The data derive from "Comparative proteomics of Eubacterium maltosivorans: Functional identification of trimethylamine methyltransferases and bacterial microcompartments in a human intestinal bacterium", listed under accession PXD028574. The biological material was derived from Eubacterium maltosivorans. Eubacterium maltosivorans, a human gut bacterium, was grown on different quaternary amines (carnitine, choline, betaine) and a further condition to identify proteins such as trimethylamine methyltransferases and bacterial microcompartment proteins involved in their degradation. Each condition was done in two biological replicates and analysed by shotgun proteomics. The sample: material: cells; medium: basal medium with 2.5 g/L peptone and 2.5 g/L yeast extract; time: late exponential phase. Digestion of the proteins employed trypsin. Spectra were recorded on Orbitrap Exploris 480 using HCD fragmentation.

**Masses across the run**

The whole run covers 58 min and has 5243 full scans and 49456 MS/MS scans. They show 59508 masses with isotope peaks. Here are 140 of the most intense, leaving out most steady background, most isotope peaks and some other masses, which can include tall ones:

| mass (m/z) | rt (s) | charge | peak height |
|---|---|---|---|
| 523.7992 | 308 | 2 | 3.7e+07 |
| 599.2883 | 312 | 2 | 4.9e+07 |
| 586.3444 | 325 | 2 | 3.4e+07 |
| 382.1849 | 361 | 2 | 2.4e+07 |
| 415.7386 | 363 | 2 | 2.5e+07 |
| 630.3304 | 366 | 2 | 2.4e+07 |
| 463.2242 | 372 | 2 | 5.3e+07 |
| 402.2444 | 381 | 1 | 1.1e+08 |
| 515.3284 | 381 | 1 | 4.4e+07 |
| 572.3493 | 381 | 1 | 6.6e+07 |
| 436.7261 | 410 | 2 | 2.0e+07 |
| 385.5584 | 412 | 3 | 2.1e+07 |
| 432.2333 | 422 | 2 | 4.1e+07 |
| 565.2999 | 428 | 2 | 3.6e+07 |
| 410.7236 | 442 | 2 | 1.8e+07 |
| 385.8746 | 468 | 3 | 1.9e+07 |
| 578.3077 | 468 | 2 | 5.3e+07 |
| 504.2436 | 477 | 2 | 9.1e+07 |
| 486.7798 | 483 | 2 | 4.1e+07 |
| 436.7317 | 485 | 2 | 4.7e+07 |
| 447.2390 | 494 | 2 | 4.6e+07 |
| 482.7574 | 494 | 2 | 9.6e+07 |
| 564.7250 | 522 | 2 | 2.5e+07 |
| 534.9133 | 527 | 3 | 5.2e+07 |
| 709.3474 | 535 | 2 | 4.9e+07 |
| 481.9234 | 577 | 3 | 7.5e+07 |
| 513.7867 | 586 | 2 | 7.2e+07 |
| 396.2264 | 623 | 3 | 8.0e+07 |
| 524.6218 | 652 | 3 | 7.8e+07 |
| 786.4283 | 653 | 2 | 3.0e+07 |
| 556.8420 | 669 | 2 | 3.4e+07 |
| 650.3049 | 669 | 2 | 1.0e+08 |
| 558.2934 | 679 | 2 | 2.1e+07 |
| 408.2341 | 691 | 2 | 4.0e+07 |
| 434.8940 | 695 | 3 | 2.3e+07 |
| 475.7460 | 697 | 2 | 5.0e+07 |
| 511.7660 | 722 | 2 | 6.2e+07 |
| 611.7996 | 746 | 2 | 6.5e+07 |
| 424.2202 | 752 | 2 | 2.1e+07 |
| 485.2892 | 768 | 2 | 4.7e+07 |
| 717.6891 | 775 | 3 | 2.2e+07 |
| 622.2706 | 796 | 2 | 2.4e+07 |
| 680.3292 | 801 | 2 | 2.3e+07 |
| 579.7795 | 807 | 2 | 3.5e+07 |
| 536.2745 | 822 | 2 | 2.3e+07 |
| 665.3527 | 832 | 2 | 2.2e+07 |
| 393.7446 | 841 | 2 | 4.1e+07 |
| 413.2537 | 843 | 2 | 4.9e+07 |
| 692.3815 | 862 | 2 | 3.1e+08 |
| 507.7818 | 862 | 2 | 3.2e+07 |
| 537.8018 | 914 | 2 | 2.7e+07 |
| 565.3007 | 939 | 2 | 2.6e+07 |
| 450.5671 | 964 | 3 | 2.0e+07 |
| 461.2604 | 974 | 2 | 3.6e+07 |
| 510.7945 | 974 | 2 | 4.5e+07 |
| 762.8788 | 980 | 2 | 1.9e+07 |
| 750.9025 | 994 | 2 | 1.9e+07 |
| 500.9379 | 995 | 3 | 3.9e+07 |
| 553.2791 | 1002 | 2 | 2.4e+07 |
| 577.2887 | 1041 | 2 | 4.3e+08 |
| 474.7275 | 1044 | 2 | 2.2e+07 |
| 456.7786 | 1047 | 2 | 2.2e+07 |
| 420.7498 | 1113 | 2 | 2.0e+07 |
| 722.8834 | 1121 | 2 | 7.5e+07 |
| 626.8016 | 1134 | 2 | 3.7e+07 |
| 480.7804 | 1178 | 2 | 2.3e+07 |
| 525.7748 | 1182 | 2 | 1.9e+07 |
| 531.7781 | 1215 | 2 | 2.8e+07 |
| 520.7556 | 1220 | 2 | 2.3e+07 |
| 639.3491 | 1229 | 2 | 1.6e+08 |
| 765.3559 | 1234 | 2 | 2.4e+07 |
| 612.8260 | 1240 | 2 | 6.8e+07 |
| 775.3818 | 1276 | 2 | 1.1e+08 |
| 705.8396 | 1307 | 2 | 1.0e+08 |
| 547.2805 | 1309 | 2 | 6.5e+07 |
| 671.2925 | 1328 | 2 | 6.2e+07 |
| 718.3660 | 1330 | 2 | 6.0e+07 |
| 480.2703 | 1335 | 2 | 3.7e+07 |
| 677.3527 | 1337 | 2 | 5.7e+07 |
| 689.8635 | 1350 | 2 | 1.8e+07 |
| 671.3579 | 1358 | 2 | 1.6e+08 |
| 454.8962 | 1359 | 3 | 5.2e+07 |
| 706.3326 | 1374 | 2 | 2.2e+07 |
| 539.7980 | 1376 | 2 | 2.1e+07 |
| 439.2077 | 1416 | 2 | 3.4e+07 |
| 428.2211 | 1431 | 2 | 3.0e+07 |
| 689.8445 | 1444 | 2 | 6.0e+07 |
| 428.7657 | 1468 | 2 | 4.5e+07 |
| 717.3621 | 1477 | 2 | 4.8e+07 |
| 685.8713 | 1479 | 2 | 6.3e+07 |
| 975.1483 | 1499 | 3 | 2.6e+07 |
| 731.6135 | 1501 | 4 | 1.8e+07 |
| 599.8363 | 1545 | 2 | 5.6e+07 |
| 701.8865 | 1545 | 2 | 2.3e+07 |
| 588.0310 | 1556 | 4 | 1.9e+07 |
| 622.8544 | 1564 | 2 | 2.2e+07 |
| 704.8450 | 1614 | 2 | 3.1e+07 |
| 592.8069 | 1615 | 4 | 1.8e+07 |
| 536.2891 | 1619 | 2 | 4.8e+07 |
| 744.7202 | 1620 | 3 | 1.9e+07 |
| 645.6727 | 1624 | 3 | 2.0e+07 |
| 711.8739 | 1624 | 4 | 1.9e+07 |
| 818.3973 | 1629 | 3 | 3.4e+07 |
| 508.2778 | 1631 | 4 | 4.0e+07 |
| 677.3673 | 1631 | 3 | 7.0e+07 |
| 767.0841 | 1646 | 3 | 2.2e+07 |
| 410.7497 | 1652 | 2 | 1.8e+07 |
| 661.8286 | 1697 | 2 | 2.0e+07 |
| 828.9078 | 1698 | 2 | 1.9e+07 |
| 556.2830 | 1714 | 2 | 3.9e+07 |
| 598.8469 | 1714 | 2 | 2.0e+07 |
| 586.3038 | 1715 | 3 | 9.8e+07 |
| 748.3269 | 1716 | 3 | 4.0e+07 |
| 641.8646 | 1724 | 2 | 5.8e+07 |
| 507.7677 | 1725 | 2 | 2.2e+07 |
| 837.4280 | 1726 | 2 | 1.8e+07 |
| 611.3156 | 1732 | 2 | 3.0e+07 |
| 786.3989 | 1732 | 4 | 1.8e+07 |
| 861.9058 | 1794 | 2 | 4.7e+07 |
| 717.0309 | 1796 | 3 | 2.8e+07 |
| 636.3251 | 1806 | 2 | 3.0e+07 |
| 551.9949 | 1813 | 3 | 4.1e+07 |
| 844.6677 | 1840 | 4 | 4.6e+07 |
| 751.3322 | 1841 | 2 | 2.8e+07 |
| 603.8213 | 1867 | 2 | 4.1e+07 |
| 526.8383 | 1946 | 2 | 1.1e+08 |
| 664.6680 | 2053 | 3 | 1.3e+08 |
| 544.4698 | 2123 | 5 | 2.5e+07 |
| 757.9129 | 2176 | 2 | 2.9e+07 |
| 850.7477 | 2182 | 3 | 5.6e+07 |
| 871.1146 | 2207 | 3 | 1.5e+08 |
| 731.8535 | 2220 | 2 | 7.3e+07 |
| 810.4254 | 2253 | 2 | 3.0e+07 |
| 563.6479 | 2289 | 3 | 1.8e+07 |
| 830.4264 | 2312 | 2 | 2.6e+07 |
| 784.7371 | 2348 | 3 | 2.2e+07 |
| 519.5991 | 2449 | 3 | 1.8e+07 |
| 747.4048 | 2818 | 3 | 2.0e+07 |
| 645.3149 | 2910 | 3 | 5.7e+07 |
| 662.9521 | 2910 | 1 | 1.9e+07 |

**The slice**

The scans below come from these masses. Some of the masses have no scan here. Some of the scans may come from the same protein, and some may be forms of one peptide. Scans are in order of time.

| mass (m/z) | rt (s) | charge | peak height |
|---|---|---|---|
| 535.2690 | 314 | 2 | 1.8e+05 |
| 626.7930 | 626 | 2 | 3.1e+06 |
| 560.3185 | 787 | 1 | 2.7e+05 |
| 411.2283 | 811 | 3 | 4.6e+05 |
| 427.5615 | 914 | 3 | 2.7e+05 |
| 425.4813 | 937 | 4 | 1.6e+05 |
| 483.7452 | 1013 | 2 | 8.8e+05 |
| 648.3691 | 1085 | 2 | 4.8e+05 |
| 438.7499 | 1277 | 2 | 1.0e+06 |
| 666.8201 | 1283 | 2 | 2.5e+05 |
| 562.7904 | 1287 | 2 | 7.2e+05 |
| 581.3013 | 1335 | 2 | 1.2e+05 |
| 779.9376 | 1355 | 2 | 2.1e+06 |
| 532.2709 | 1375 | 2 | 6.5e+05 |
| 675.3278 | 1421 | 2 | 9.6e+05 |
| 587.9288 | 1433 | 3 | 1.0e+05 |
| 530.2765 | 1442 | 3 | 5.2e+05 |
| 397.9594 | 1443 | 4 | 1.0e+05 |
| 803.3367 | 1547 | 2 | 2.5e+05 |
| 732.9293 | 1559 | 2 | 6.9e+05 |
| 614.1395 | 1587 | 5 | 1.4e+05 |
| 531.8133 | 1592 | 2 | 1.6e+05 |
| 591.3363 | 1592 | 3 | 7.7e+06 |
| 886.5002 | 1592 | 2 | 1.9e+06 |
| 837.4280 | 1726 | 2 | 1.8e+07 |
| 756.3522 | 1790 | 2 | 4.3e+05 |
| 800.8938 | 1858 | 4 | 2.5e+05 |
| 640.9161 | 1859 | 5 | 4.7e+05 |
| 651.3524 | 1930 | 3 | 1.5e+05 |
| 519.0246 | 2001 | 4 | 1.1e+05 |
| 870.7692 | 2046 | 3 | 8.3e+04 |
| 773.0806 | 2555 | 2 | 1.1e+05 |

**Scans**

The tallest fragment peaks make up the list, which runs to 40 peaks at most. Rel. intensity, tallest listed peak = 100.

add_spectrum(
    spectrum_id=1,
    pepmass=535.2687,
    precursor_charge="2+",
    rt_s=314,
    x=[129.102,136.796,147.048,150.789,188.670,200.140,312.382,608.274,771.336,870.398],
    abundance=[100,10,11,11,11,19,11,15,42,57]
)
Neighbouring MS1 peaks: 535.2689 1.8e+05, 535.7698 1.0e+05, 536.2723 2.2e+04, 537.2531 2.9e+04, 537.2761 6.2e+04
Proposed peptides:
* AKVYSQMDK (very likely)
Source protein: Phosphoribosylamine--glycine ligase (purD, A0A4V1GLX6)
Labelled peaks:
mz,ion
608.274,y5
771.336,y6
870.398,y7
200.140,b2
129.102,y1-H2O

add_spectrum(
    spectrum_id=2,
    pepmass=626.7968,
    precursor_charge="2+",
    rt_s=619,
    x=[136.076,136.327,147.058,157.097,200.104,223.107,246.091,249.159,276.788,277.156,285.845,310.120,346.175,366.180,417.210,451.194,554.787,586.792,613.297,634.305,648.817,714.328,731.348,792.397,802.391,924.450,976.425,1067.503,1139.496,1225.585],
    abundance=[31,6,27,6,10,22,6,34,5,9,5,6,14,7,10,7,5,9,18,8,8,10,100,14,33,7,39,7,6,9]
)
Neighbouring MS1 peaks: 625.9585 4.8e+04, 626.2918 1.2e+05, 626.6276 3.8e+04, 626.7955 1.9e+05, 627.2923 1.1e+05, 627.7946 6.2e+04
Proposed peptides:
* IYC[Propionamide]APGNGGMAK (toss-up)
Source protein: Phosphoribosylamine--glycine ligase (purD, A0A4V1GLX6), if the peptide is right
Labelled peaks:
mz,ion
634.305,y7
731.348,y8
366.180,y8^2+
802.391,y9
976.425,y10
1139.496,y11
277.156,b2
451.194,b3
714.328,y8-NH3
249.159,a2
246.091,internal C[Propionamide]A
136.076,immonium Y

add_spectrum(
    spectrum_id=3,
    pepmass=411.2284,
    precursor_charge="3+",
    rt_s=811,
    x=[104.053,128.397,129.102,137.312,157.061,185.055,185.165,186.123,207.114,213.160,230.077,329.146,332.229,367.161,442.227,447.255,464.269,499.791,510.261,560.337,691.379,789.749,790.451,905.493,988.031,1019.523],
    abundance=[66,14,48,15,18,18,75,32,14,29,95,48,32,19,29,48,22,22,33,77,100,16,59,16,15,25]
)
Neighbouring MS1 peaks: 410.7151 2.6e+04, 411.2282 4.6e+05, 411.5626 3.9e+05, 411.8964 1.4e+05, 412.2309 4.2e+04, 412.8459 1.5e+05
Proposed peptides:
* LVNN[Deamidated]VMLDGKK (likely)
* LVN[Deamidated]NVMLDGKK (long shot)
Source protein: Small ribosomal subunit protein uS7 (rpsG, A0A4P9C8U5)
Labelled peaks under the best match:
mz,ion
332.229,y3
447.255,y4
560.337,y5
691.379,y6
790.451,y7
1019.523,y9
510.261,y9^2+
213.160,b2
442.227,b4
129.102,y1-H2O
185.165,a2
186.123,internal GK
230.077,internal NN[Deamidated]
329.146,internal VNN[Deamidated]
104.053,immonium M

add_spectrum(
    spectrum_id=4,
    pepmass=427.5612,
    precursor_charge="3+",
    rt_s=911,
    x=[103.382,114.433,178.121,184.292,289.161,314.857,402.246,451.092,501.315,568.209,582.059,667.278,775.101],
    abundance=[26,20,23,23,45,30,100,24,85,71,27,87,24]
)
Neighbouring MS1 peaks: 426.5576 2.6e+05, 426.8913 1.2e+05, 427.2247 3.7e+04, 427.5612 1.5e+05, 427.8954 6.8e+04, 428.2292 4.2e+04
Proposed peptides:
* HNDSNVLVLGGR (very likely)
Source protein: Ribose 5-phosphate isomerase B (rpiB, A0A4P9C8J3)
Labelled peaks:
mz,ion
289.161,y3
402.246,y4
501.315,y5
568.209,b5
667.278,b6

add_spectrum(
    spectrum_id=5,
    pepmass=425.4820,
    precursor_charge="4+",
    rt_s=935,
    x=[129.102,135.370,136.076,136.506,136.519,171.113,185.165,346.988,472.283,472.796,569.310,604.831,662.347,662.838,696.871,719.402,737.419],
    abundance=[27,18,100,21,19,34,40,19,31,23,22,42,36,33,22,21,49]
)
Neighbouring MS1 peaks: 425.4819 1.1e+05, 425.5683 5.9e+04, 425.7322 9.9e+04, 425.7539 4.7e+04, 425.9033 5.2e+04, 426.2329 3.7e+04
Proposed peptides:
* IVYDAFSKVNEKTGK (toss-up)
Source protein: Small ribosomal subunit protein uS7 (rpsG, A0A4P9C8U5), if the peptide is right
Labelled peaks:
mz,ion
604.831,y11^2+
662.347,y12^2+
569.310,b10^2+
129.102,y1-H2O
185.165,a2
136.076,immonium Y

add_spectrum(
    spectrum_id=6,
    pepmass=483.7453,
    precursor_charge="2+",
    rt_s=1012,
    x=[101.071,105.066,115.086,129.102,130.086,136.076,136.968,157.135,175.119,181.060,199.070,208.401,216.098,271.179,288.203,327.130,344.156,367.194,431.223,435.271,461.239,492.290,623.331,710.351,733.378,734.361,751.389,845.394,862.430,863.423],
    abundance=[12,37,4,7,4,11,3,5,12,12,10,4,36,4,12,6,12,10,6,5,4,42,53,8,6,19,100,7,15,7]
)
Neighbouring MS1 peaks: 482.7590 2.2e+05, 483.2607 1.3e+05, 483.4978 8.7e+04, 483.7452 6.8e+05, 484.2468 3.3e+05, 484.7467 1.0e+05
Proposed peptides:
* SQQMGFIR (near certain)
Source protein: tRNA-specific adenosine deaminase (tadA, A0A4P9C608)
Labelled peaks:
mz,ion
175.119,y1
288.203,y2
435.271,y3
492.290,y4
623.331,y5
751.389,y6
216.098,b2
344.156,b3
271.179,y2-NH3
734.361,y6-NH3
862.430,y7-NH3
199.070,b2-NH3
327.130,b3-NH3
101.071,immonium Q

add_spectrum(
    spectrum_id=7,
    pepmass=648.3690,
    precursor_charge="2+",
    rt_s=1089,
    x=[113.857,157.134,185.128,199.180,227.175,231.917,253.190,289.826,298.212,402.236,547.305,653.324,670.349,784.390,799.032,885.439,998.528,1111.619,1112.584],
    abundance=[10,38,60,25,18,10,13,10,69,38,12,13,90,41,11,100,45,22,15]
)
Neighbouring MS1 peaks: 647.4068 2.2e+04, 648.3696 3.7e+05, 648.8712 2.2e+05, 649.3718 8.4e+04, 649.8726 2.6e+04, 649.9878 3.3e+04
Proposed peptides:
* AILITNPGNPTGK (near certain)
Source protein: Aminotransferase (CPZ25_014140, A0A4P9CA57)
Labelled peaks:
mz,ion
402.236,y4
670.349,y7
784.390,y8
885.439,y9
998.528,y10
1111.619,y11
185.128,b2
298.212,b3
653.324,y7-NH3
547.305,y11-H2O^2+
157.134,a2
199.180,internal IL-CO
227.175,internal IL

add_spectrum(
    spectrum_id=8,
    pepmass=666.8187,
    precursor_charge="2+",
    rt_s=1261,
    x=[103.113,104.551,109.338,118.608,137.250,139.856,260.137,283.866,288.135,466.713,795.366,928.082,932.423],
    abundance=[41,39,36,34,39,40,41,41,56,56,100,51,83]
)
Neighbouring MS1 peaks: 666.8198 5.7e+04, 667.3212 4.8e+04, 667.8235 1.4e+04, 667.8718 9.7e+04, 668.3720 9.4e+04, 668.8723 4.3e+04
Proposed peptides:
* TWLHTEFEGGR (very likely)
Source protein: Ribose 5-phosphate isomerase B (rpiB, A0A4P9C8J3)
Labelled peaks:
mz,ion
795.366,y7
932.423,y8
466.713,y8^2+
288.135,b2
260.137,a2

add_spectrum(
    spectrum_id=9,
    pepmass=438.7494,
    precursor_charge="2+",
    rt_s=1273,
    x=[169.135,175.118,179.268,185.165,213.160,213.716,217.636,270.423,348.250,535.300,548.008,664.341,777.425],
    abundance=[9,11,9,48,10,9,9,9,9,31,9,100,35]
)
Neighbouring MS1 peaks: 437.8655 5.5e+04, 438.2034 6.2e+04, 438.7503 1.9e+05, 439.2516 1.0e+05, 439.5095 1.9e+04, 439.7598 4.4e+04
Proposed peptides:
* VLEFNVR (near certain)
Source protein: Phosphoribosylamine--glycine ligase (purD, A0A4V1GLX6)
Labelled peaks:
mz,ion
175.118,y1
535.300,y4
664.341,y5
777.425,y6
213.160,b2
185.165,a2

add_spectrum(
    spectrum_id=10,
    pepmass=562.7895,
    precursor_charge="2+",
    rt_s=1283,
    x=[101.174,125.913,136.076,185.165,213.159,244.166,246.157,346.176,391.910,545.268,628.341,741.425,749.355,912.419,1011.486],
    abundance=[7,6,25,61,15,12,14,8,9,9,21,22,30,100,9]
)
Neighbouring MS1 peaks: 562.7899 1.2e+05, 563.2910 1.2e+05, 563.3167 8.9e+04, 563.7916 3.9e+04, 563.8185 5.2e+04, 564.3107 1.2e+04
Proposed peptides:
* LVYGTWETR (very likely)
Source protein: tRNA-specific adenosine deaminase (tadA, A0A4P9C608)
Labelled peaks:
mz,ion
749.355,y6
912.419,y7
1011.486,y8
213.159,b2
185.165,a2
136.076,immonium Y

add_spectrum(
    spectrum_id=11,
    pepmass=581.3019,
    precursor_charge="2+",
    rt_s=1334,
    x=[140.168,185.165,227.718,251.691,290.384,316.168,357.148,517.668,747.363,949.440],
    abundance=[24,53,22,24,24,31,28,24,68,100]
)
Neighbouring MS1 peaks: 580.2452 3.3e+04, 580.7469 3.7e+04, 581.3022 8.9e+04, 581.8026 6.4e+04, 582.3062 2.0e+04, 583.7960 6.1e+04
Proposed peptides:
* VLCVSALGEDR (very likely)
Source protein: Phosphoribosylamine--glycine ligase (purD, A0A4V1GLX6)
Labelled peaks:
mz,ion
747.363,y7
949.440,y9
316.168,b3
185.165,a2

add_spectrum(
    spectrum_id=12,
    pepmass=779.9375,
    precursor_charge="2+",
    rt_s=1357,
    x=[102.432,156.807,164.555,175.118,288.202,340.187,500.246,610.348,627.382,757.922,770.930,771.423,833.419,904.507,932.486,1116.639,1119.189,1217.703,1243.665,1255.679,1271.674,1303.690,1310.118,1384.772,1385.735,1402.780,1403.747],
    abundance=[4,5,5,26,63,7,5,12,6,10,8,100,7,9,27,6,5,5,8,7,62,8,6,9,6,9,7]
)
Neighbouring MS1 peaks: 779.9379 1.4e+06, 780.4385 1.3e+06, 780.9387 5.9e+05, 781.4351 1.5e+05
Proposed peptides:
* RVGGATYQVPIEIR (very likely)
Source protein: Small ribosomal subunit protein uS7 (rpsG, A0A4P9C8U5)
Labelled peaks:
mz,ion
175.118,y1
288.202,y2
627.382,y5
1303.690,y12
1402.780,y13
833.419,b8
932.486,b9
1271.674,b12
1384.772,b13
610.348,y5-NH3
1385.735,y13-NH3
770.930,precursor-H2O^2+
771.423,precursor-NH3^2+
340.187,internal PIE

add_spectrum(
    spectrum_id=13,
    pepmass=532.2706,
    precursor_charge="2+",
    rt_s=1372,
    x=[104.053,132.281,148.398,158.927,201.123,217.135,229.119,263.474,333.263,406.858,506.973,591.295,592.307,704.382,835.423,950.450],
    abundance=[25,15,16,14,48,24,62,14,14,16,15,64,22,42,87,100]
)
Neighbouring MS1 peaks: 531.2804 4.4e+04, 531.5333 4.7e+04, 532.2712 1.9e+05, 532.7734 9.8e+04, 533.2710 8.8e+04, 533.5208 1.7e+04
Proposed peptides:
* IDMISDIEK (near certain)
Source protein: Ribose 5-phosphate isomerase B (rpiB, A0A4P9C8J3)
Labelled peaks:
mz,ion
591.295,y5
704.382,y6
835.423,y7
950.450,y8
229.119,b2
201.123,a2
104.053,immonium M

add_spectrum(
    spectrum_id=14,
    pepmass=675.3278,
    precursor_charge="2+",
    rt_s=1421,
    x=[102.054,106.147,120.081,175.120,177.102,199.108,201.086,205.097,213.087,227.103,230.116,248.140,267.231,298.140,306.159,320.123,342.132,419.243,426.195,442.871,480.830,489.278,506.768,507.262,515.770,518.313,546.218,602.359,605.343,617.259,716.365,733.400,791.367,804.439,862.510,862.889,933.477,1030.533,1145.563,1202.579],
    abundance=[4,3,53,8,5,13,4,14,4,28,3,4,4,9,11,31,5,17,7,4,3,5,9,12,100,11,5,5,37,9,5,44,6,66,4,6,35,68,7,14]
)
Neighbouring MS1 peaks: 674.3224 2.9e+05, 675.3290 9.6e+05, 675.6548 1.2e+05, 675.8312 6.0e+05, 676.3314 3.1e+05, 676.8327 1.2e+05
Proposed peptides:
* FGDPEAQSVLMR (near certain)
Source protein: Phosphoribosylamine--glycine ligase (purD, A0A4V1GLX6)
Labelled peaks:
mz,ion
175.120,y1
306.159,y2
419.243,y3
518.313,y4
605.343,y5
733.400,y6
804.439,y7
933.477,y8
1030.533,y9
515.770,y9^2+
1145.563,y10
1202.579,y11
205.097,b2
320.123,b3
546.218,b5
617.259,b6
506.768,y9-H2O^2+
507.262,y9-NH3^2+
177.102,a2
199.108,internal PE-CO
201.086,internal EA
213.087,internal DP
227.103,internal PE
298.140,internal PEA
342.132,internal DPE
426.195,internal PEAQ
102.054,immonium E
120.081,immonium F

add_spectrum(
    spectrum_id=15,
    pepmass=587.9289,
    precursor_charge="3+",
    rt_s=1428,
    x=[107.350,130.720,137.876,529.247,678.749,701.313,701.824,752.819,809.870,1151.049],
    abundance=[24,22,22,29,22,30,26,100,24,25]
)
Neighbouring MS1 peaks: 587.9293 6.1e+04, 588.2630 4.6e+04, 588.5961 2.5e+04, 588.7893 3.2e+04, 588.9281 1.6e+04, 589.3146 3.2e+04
Proposed peptides:
* GSLCTNEYMAEMTRR (toss-up)
Source protein: Ribose 5-phosphate isomerase B (rpiB, A0A4P9C8J3), if the peptide is right
Labelled peaks:
mz,ion
529.247,y8^2+
701.313,y11^2+
752.819,y12^2+

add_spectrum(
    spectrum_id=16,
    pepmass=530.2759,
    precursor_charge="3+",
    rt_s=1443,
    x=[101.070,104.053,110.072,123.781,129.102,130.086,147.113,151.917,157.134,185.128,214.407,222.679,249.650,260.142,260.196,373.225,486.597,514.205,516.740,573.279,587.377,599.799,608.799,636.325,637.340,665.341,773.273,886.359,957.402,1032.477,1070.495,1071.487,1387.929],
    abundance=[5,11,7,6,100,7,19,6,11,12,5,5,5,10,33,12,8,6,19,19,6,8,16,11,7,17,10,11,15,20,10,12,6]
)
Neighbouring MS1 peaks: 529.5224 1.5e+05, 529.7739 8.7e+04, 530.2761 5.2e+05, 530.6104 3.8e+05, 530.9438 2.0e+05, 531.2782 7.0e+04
Proposed peptides:
* MKLAIGSDHGGFDLK (near certain)
Source protein: Ribose 5-phosphate isomerase B (rpiB, A0A4P9C8J3)
Labelled peaks:
mz,ion
147.113,y1
260.196,y2
636.325,y6
1032.477,y10
516.740,y10^2+
573.279,y11^2+
608.799,y12^2+
665.341,y13^2+
486.597,y14^3+
260.142,b2
373.225,b3
129.102,y1-H2O
130.086,y1-NH3
599.799,y12-H2O^2+
157.134,internal LA-CO
185.128,internal LA
104.053,immonium M
110.072,immonium H

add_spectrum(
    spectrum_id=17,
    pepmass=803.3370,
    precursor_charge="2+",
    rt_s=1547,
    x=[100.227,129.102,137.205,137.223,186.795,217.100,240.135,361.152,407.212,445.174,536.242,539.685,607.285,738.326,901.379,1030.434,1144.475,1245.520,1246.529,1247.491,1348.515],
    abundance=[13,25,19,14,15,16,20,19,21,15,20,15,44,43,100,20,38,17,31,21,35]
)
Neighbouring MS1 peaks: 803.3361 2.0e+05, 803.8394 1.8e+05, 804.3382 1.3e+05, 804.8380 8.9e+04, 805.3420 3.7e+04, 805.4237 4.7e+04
Proposed peptides:
* GSLCTNEYMAEMTR (near certain)
Source protein: Ribose 5-phosphate isomerase B (rpiB, A0A4P9C8J3)
Labelled peaks:
mz,ion
407.212,y3
536.242,y4
607.285,y5
738.326,y6
901.379,y7
1030.434,y8
1144.475,y9
1245.520,y10
1348.515,y11
361.152,b4
240.135,b3-H2O
217.100,internal LC

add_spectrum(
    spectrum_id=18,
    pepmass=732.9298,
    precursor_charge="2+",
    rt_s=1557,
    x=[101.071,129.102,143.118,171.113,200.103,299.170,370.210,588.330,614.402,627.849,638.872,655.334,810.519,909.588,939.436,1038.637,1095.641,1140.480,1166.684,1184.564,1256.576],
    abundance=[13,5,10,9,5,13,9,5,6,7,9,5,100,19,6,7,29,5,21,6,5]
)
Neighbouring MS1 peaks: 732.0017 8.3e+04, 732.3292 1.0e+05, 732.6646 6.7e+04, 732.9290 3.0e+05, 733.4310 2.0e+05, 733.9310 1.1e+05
Proposed peptides:
* GIQAGEVPVGAVIVR (near certain)
Source protein: tRNA-specific adenosine deaminase (tadA, A0A4P9C608)
Labelled peaks:
mz,ion
614.402,y6
810.519,y8
909.588,y9
1038.637,y10
1095.641,y11
1166.684,y12
171.113,b2
299.170,b3
370.210,b4
655.334,b7
638.872,y13-H2O^2+
143.118,a2
200.103,internal QA
101.071,immonium Q

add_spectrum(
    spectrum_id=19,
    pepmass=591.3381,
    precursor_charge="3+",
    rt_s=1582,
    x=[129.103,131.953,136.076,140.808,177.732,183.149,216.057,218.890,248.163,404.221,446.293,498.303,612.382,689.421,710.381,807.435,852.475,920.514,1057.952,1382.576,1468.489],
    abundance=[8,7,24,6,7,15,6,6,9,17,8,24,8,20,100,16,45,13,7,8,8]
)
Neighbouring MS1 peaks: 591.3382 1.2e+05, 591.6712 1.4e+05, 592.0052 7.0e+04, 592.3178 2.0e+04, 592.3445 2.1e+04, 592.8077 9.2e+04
Proposed peptides:
* REVLPDPIYGSVVVTK (very likely)
Source protein: Small ribosomal subunit protein uS7 (rpsG, A0A4P9C8U5)
Labelled peaks:
mz,ion
248.163,y2
446.293,y4
689.421,y7
852.475,y8
498.303,b4
710.381,b6
807.435,b7
404.221,b7^2+
920.514,b8
129.103,y1-H2O
136.076,immonium Y

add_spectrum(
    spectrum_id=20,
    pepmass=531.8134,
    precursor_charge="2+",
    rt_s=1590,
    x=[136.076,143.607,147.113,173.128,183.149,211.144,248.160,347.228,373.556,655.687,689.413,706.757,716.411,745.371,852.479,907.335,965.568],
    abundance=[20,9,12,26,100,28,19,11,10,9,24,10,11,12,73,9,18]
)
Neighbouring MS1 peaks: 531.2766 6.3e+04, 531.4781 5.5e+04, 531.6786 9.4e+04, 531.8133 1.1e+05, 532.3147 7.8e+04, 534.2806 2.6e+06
Against scan 19, the neutral mass is about 709.38 Da lighter. The two peak together, so the shorter may have broken off the longer in the ion source. Shared peaks include scan 19's y2, y7 and y8.
Proposed peptides:
* PIYGSVVVTK (near certain)
Source protein: Small ribosomal subunit protein uS7 (rpsG, A0A4P9C8U5)
Labelled peaks:
mz,ion
147.113,y1
248.160,y2
347.228,y3
689.413,y7
852.479,y8
965.568,y9
211.144,b2
183.149,a2
136.076,immonium Y

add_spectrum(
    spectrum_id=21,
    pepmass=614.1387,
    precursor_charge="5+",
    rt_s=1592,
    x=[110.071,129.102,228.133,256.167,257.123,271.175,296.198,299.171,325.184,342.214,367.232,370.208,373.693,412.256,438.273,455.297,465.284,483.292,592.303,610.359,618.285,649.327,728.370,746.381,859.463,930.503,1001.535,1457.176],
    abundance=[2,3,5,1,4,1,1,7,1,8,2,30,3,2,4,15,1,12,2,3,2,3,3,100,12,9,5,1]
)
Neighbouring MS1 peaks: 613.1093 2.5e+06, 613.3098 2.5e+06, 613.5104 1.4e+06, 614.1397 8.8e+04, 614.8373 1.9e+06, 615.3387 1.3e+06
Proposed peptides:
* KGEIIAAAHNQKETLQDPTAHAEILVIR (toss-up)
Source protein: tRNA-specific adenosine deaminase (tadA, A0A4P9C608), if the peptide is right
Labelled peaks:
mz,ion
610.359,y11^2+
271.175,b5^2+
342.214,b7^2+
110.071,immonium H
Probably mixed in: GGIAAIPGPFGSGK (2+, m/z 614.84): b3 228.133, b4 299.171, b5 370.208, b6 483.292, y7 649.327, y8 746.381, y9 859.463, y10 930.503, y11 1001.535

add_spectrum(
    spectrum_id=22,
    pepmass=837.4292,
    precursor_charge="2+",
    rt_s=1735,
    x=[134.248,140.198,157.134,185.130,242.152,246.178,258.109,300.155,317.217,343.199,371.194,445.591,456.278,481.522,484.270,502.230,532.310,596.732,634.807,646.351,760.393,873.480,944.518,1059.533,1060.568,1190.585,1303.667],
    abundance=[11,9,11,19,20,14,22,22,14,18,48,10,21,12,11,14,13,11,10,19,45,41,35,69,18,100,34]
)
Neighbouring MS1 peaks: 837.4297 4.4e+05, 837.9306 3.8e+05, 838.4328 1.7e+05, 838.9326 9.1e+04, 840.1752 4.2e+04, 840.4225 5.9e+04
Proposed peptides:
* LAGEIMDALNNSGAAVK (near certain)
Source protein: Small ribosomal subunit protein uS7 (rpsG, A0A4P9C8U5)
Labelled peaks:
mz,ion
246.178,y2
317.217,y3
532.310,y6
646.351,y7
760.393,y8
873.480,y9
944.518,y10
1059.533,y11
1190.585,y12
1303.667,y13
185.130,b2
242.152,b3
371.194,b4
484.270,b5
157.134,a2
343.199,a4
258.109,internal AGE
300.155,internal GEI

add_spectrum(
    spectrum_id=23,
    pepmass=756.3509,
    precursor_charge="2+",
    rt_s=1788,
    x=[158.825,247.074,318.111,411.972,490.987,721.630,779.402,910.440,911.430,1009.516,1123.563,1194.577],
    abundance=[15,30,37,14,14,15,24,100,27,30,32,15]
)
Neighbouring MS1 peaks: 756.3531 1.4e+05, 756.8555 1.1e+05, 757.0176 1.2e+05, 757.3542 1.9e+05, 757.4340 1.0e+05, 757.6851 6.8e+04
Proposed peptides:
* MDAANVMNTEFLR (near certain)
Source protein: tRNA-specific adenosine deaminase (tadA, A0A4P9C608)
Labelled peaks:
mz,ion
779.402,y6
910.440,y7
1009.516,y8
1123.563,y9
1194.577,y10
247.074,b2
318.111,b3

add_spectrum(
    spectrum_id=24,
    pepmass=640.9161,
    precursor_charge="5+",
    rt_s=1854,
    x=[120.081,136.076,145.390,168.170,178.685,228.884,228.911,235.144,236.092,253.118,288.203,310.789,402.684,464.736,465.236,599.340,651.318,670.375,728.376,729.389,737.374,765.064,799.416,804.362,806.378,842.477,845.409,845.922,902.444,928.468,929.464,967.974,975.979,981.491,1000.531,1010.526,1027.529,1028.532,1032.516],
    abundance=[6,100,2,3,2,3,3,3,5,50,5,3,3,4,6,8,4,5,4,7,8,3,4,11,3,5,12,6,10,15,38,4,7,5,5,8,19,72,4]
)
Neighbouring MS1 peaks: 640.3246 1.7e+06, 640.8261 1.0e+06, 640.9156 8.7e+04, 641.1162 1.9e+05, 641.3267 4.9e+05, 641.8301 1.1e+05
Proposed peptides:
* RFENEQVYALFNSEESPVRVEHHDLR (very likely)
Source protein: tRNA-specific adenosine deaminase (tadA, A0A4P9C608)
Labelled peaks:
mz,ion
288.203,y2
806.378,y6
737.374,y12^2+
845.409,y14^2+
902.444,y15^2+
975.979,y16^2+
1032.516,y17^2+
804.362,b6
402.684,b6^2+
728.376,y12-H2O^2+
120.081,immonium F
136.076,immonium Y

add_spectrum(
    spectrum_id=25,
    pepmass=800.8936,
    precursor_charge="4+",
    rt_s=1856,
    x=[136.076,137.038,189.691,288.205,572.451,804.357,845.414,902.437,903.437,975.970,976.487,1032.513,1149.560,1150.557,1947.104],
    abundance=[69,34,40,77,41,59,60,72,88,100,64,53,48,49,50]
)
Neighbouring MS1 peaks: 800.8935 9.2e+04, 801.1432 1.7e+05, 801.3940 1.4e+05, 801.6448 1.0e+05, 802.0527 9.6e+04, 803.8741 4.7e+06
The same neutral mass as scan 24, at another charge and at about the same time. Shared peaks include scan 24's b6, y2, y14^2+, y15^2+, y16^2+ and y17^2+.
Proposed peptides:
* RFENEQVYALFNSEESPVRVEHHDLR (very likely)
Source protein: tRNA-specific adenosine deaminase (tadA, A0A4P9C608)
Labelled peaks:
mz,ion
288.205,y2
845.414,y14^2+
902.437,y15^2+
975.970,y16^2+
1032.513,y17^2+
1149.560,y19^2+
804.357,b6
903.437,b7
136.076,immonium Y

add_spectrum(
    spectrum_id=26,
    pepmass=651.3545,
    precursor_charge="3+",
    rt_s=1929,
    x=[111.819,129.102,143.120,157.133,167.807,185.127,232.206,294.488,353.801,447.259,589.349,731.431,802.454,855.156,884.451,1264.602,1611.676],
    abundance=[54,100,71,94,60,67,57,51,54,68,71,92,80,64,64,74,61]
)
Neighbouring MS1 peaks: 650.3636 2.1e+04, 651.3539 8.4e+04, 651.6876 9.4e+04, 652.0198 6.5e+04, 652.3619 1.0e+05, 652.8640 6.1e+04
Proposed peptides:
* IAYVLKDTDMAAAVETLK (very likely)
Source protein: Aminotransferase (CPZ25_014140, A0A4P9CA57)
Labelled peaks:
mz,ion
589.349,y5
731.431,y7
802.454,y8
1264.602,y12
884.451,y16^2+
185.127,b2
447.259,b4
129.102,y1-H2O
157.133,a2

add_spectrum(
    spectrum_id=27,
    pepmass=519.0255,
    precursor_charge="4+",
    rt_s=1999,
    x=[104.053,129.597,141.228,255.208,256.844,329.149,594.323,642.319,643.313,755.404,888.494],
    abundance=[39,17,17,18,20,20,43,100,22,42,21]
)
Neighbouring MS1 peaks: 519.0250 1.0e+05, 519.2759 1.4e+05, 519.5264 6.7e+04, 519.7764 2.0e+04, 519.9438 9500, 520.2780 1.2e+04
Proposed peptides:
* DRLAGEIMDALNNSGAAVKK (toss-up)
Source protein: Small ribosomal subunit protein uS7 (rpsG, A0A4P9C8U5), if the peptide is right
Labelled peaks:
mz,ion
888.494,y9
594.323,y12^2+
642.319,b6
755.404,b7
104.053,immonium M

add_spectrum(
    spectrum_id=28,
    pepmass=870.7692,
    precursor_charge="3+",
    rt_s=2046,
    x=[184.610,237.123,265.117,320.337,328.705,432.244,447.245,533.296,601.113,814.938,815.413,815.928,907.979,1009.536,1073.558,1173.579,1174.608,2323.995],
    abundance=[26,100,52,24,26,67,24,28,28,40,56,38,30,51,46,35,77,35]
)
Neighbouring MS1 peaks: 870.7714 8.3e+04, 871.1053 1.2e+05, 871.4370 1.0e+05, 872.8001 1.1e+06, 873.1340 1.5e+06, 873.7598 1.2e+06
Proposed peptides:
* TYAEEGFALPDRETIEAAITPSTK (toss-up)
Source protein: Aminotransferase (CPZ25_014140, A0A4P9CA57), if the peptide is right
Labelled peaks:
mz,ion
432.244,y4
533.296,y5
814.938,y15^2+
1073.558,y20^2+
1173.579,y22^2+
265.117,b2
237.123,a2

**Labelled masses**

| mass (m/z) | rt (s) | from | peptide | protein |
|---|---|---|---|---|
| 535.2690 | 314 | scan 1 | AKVYSQMDK | purD |
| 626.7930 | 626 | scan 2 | IYC[Propionamide]APGNGGMAK (only a guess) | purD, if the peptide is right |
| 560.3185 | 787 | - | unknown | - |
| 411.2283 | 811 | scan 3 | LVNN[Deamidated]VMLDGKK (site uncertain) | rpsG |
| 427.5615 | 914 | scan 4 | HNDSNVLVLGGR | rpiB |
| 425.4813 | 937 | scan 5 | IVYDAFSKVNEKTGK (uncertain) | rpsG, if the peptide is right |
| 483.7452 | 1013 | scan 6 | SQQMGFIR | tadA |
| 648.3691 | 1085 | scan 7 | AILITNPGNPTGK | Aminotransferase (A0A4P9CA57) |
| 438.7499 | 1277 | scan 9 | VLEFNVR | purD |
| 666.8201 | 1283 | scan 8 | TWLHTEFEGGR | rpiB |
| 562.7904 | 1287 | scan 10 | LVYGTWETR | tadA |
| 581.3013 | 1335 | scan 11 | VLCVSALGEDR | purD |
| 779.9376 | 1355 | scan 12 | RVGGATYQVPIEIR | rpsG |
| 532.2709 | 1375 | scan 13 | IDMISDIEK | rpiB |
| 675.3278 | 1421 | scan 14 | FGDPEAQSVLMR | purD |
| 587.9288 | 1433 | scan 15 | GSLCTNEYMAEMTRR (uncertain) | rpiB, if the peptide is right |
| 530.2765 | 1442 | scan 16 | MKLAIGSDHGGFDLK | rpiB |
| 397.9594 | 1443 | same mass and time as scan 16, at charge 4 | MKLAIGSDHGGFDLK | rpiB |
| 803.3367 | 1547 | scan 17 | GSLCTNEYMAEMTR | rpiB |
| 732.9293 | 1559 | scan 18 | GIQAGEVPVGAVIVR | tadA |
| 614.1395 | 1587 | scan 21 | KGEIIAAAHNQKETLQDPTAHAEILVIR (uncertain) | tadA, if the peptide is right |
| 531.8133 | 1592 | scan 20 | PIYGSVVVTK | rpsG |
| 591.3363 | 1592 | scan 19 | REVLPDPIYGSVVVTK | rpsG |
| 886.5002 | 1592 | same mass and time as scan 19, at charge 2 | REVLPDPIYGSVVVTK | rpsG |
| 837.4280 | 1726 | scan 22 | LAGEIMDALNNSGAAVK | rpsG |
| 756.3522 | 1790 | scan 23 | MDAANVMNTEFLR | tadA |
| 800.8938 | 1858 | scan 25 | RFENEQVYALFNSEESPVRVEHHDLR | tadA |
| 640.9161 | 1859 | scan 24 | RFENEQVYALFNSEESPVRVEHHDLR | tadA |
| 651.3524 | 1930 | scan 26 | IAYVLKDTDMAAAVETLK | Aminotransferase (A0A4P9CA57) |
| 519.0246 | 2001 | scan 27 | DRLAGEIMDALNNSGAAVKK (uncertain) | rpsG, if the peptide is right |
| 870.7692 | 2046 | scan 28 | TYAEEGFALPDRETIEAAITPSTK (uncertain) | Aminotransferase (A0A4P9CA57), if the peptide is right |
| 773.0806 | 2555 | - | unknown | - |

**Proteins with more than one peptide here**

- Scans 1, 9, 11 and 14: 4 peptides of Phosphoribosylamine--glycine ligase (purD, A0A4V1GLX6). These scans cover residues 282-300, 379-389 and 394-402 of its 418 residues. Scan 2 may belong here too.
- Scans 3, 12, 19, 20 and 22: 5 peptides of Small ribosomal subunit protein uS7 (rpsG, A0A4P9C8U5). These scans cover residues 10-36, 79-92 and 120-136 of its 156 residues. Scans 5 and 27 may belong here too.
- Scans 4, 8, 13, 16 and 17: 5 peptides of Ribose 5-phosphate isomerase B (rpiB, A0A4P9C8J3). These scans cover residues 1-15, 83-96, 98-109, 122-132 and 137-145 of its 149 residues. Scan 15 may belong here too.
- Scans 6, 10, 18, 23, 24 and 25: 5 peptides of tRNA-specific adenosine deaminase (tadA, A0A4P9C608). These scans cover residues 186-198, 376-409, 494-508 and 574-582 of its 625 residues. Scan 21 may belong here too.
- Scans 7 and 26: 2 peptides of Aminotransferase (CPZ25_014140, A0A4P9CA57). These scans cover residues 165-177 and 370-387 of its 402 residues. Scan 28 may belong here too.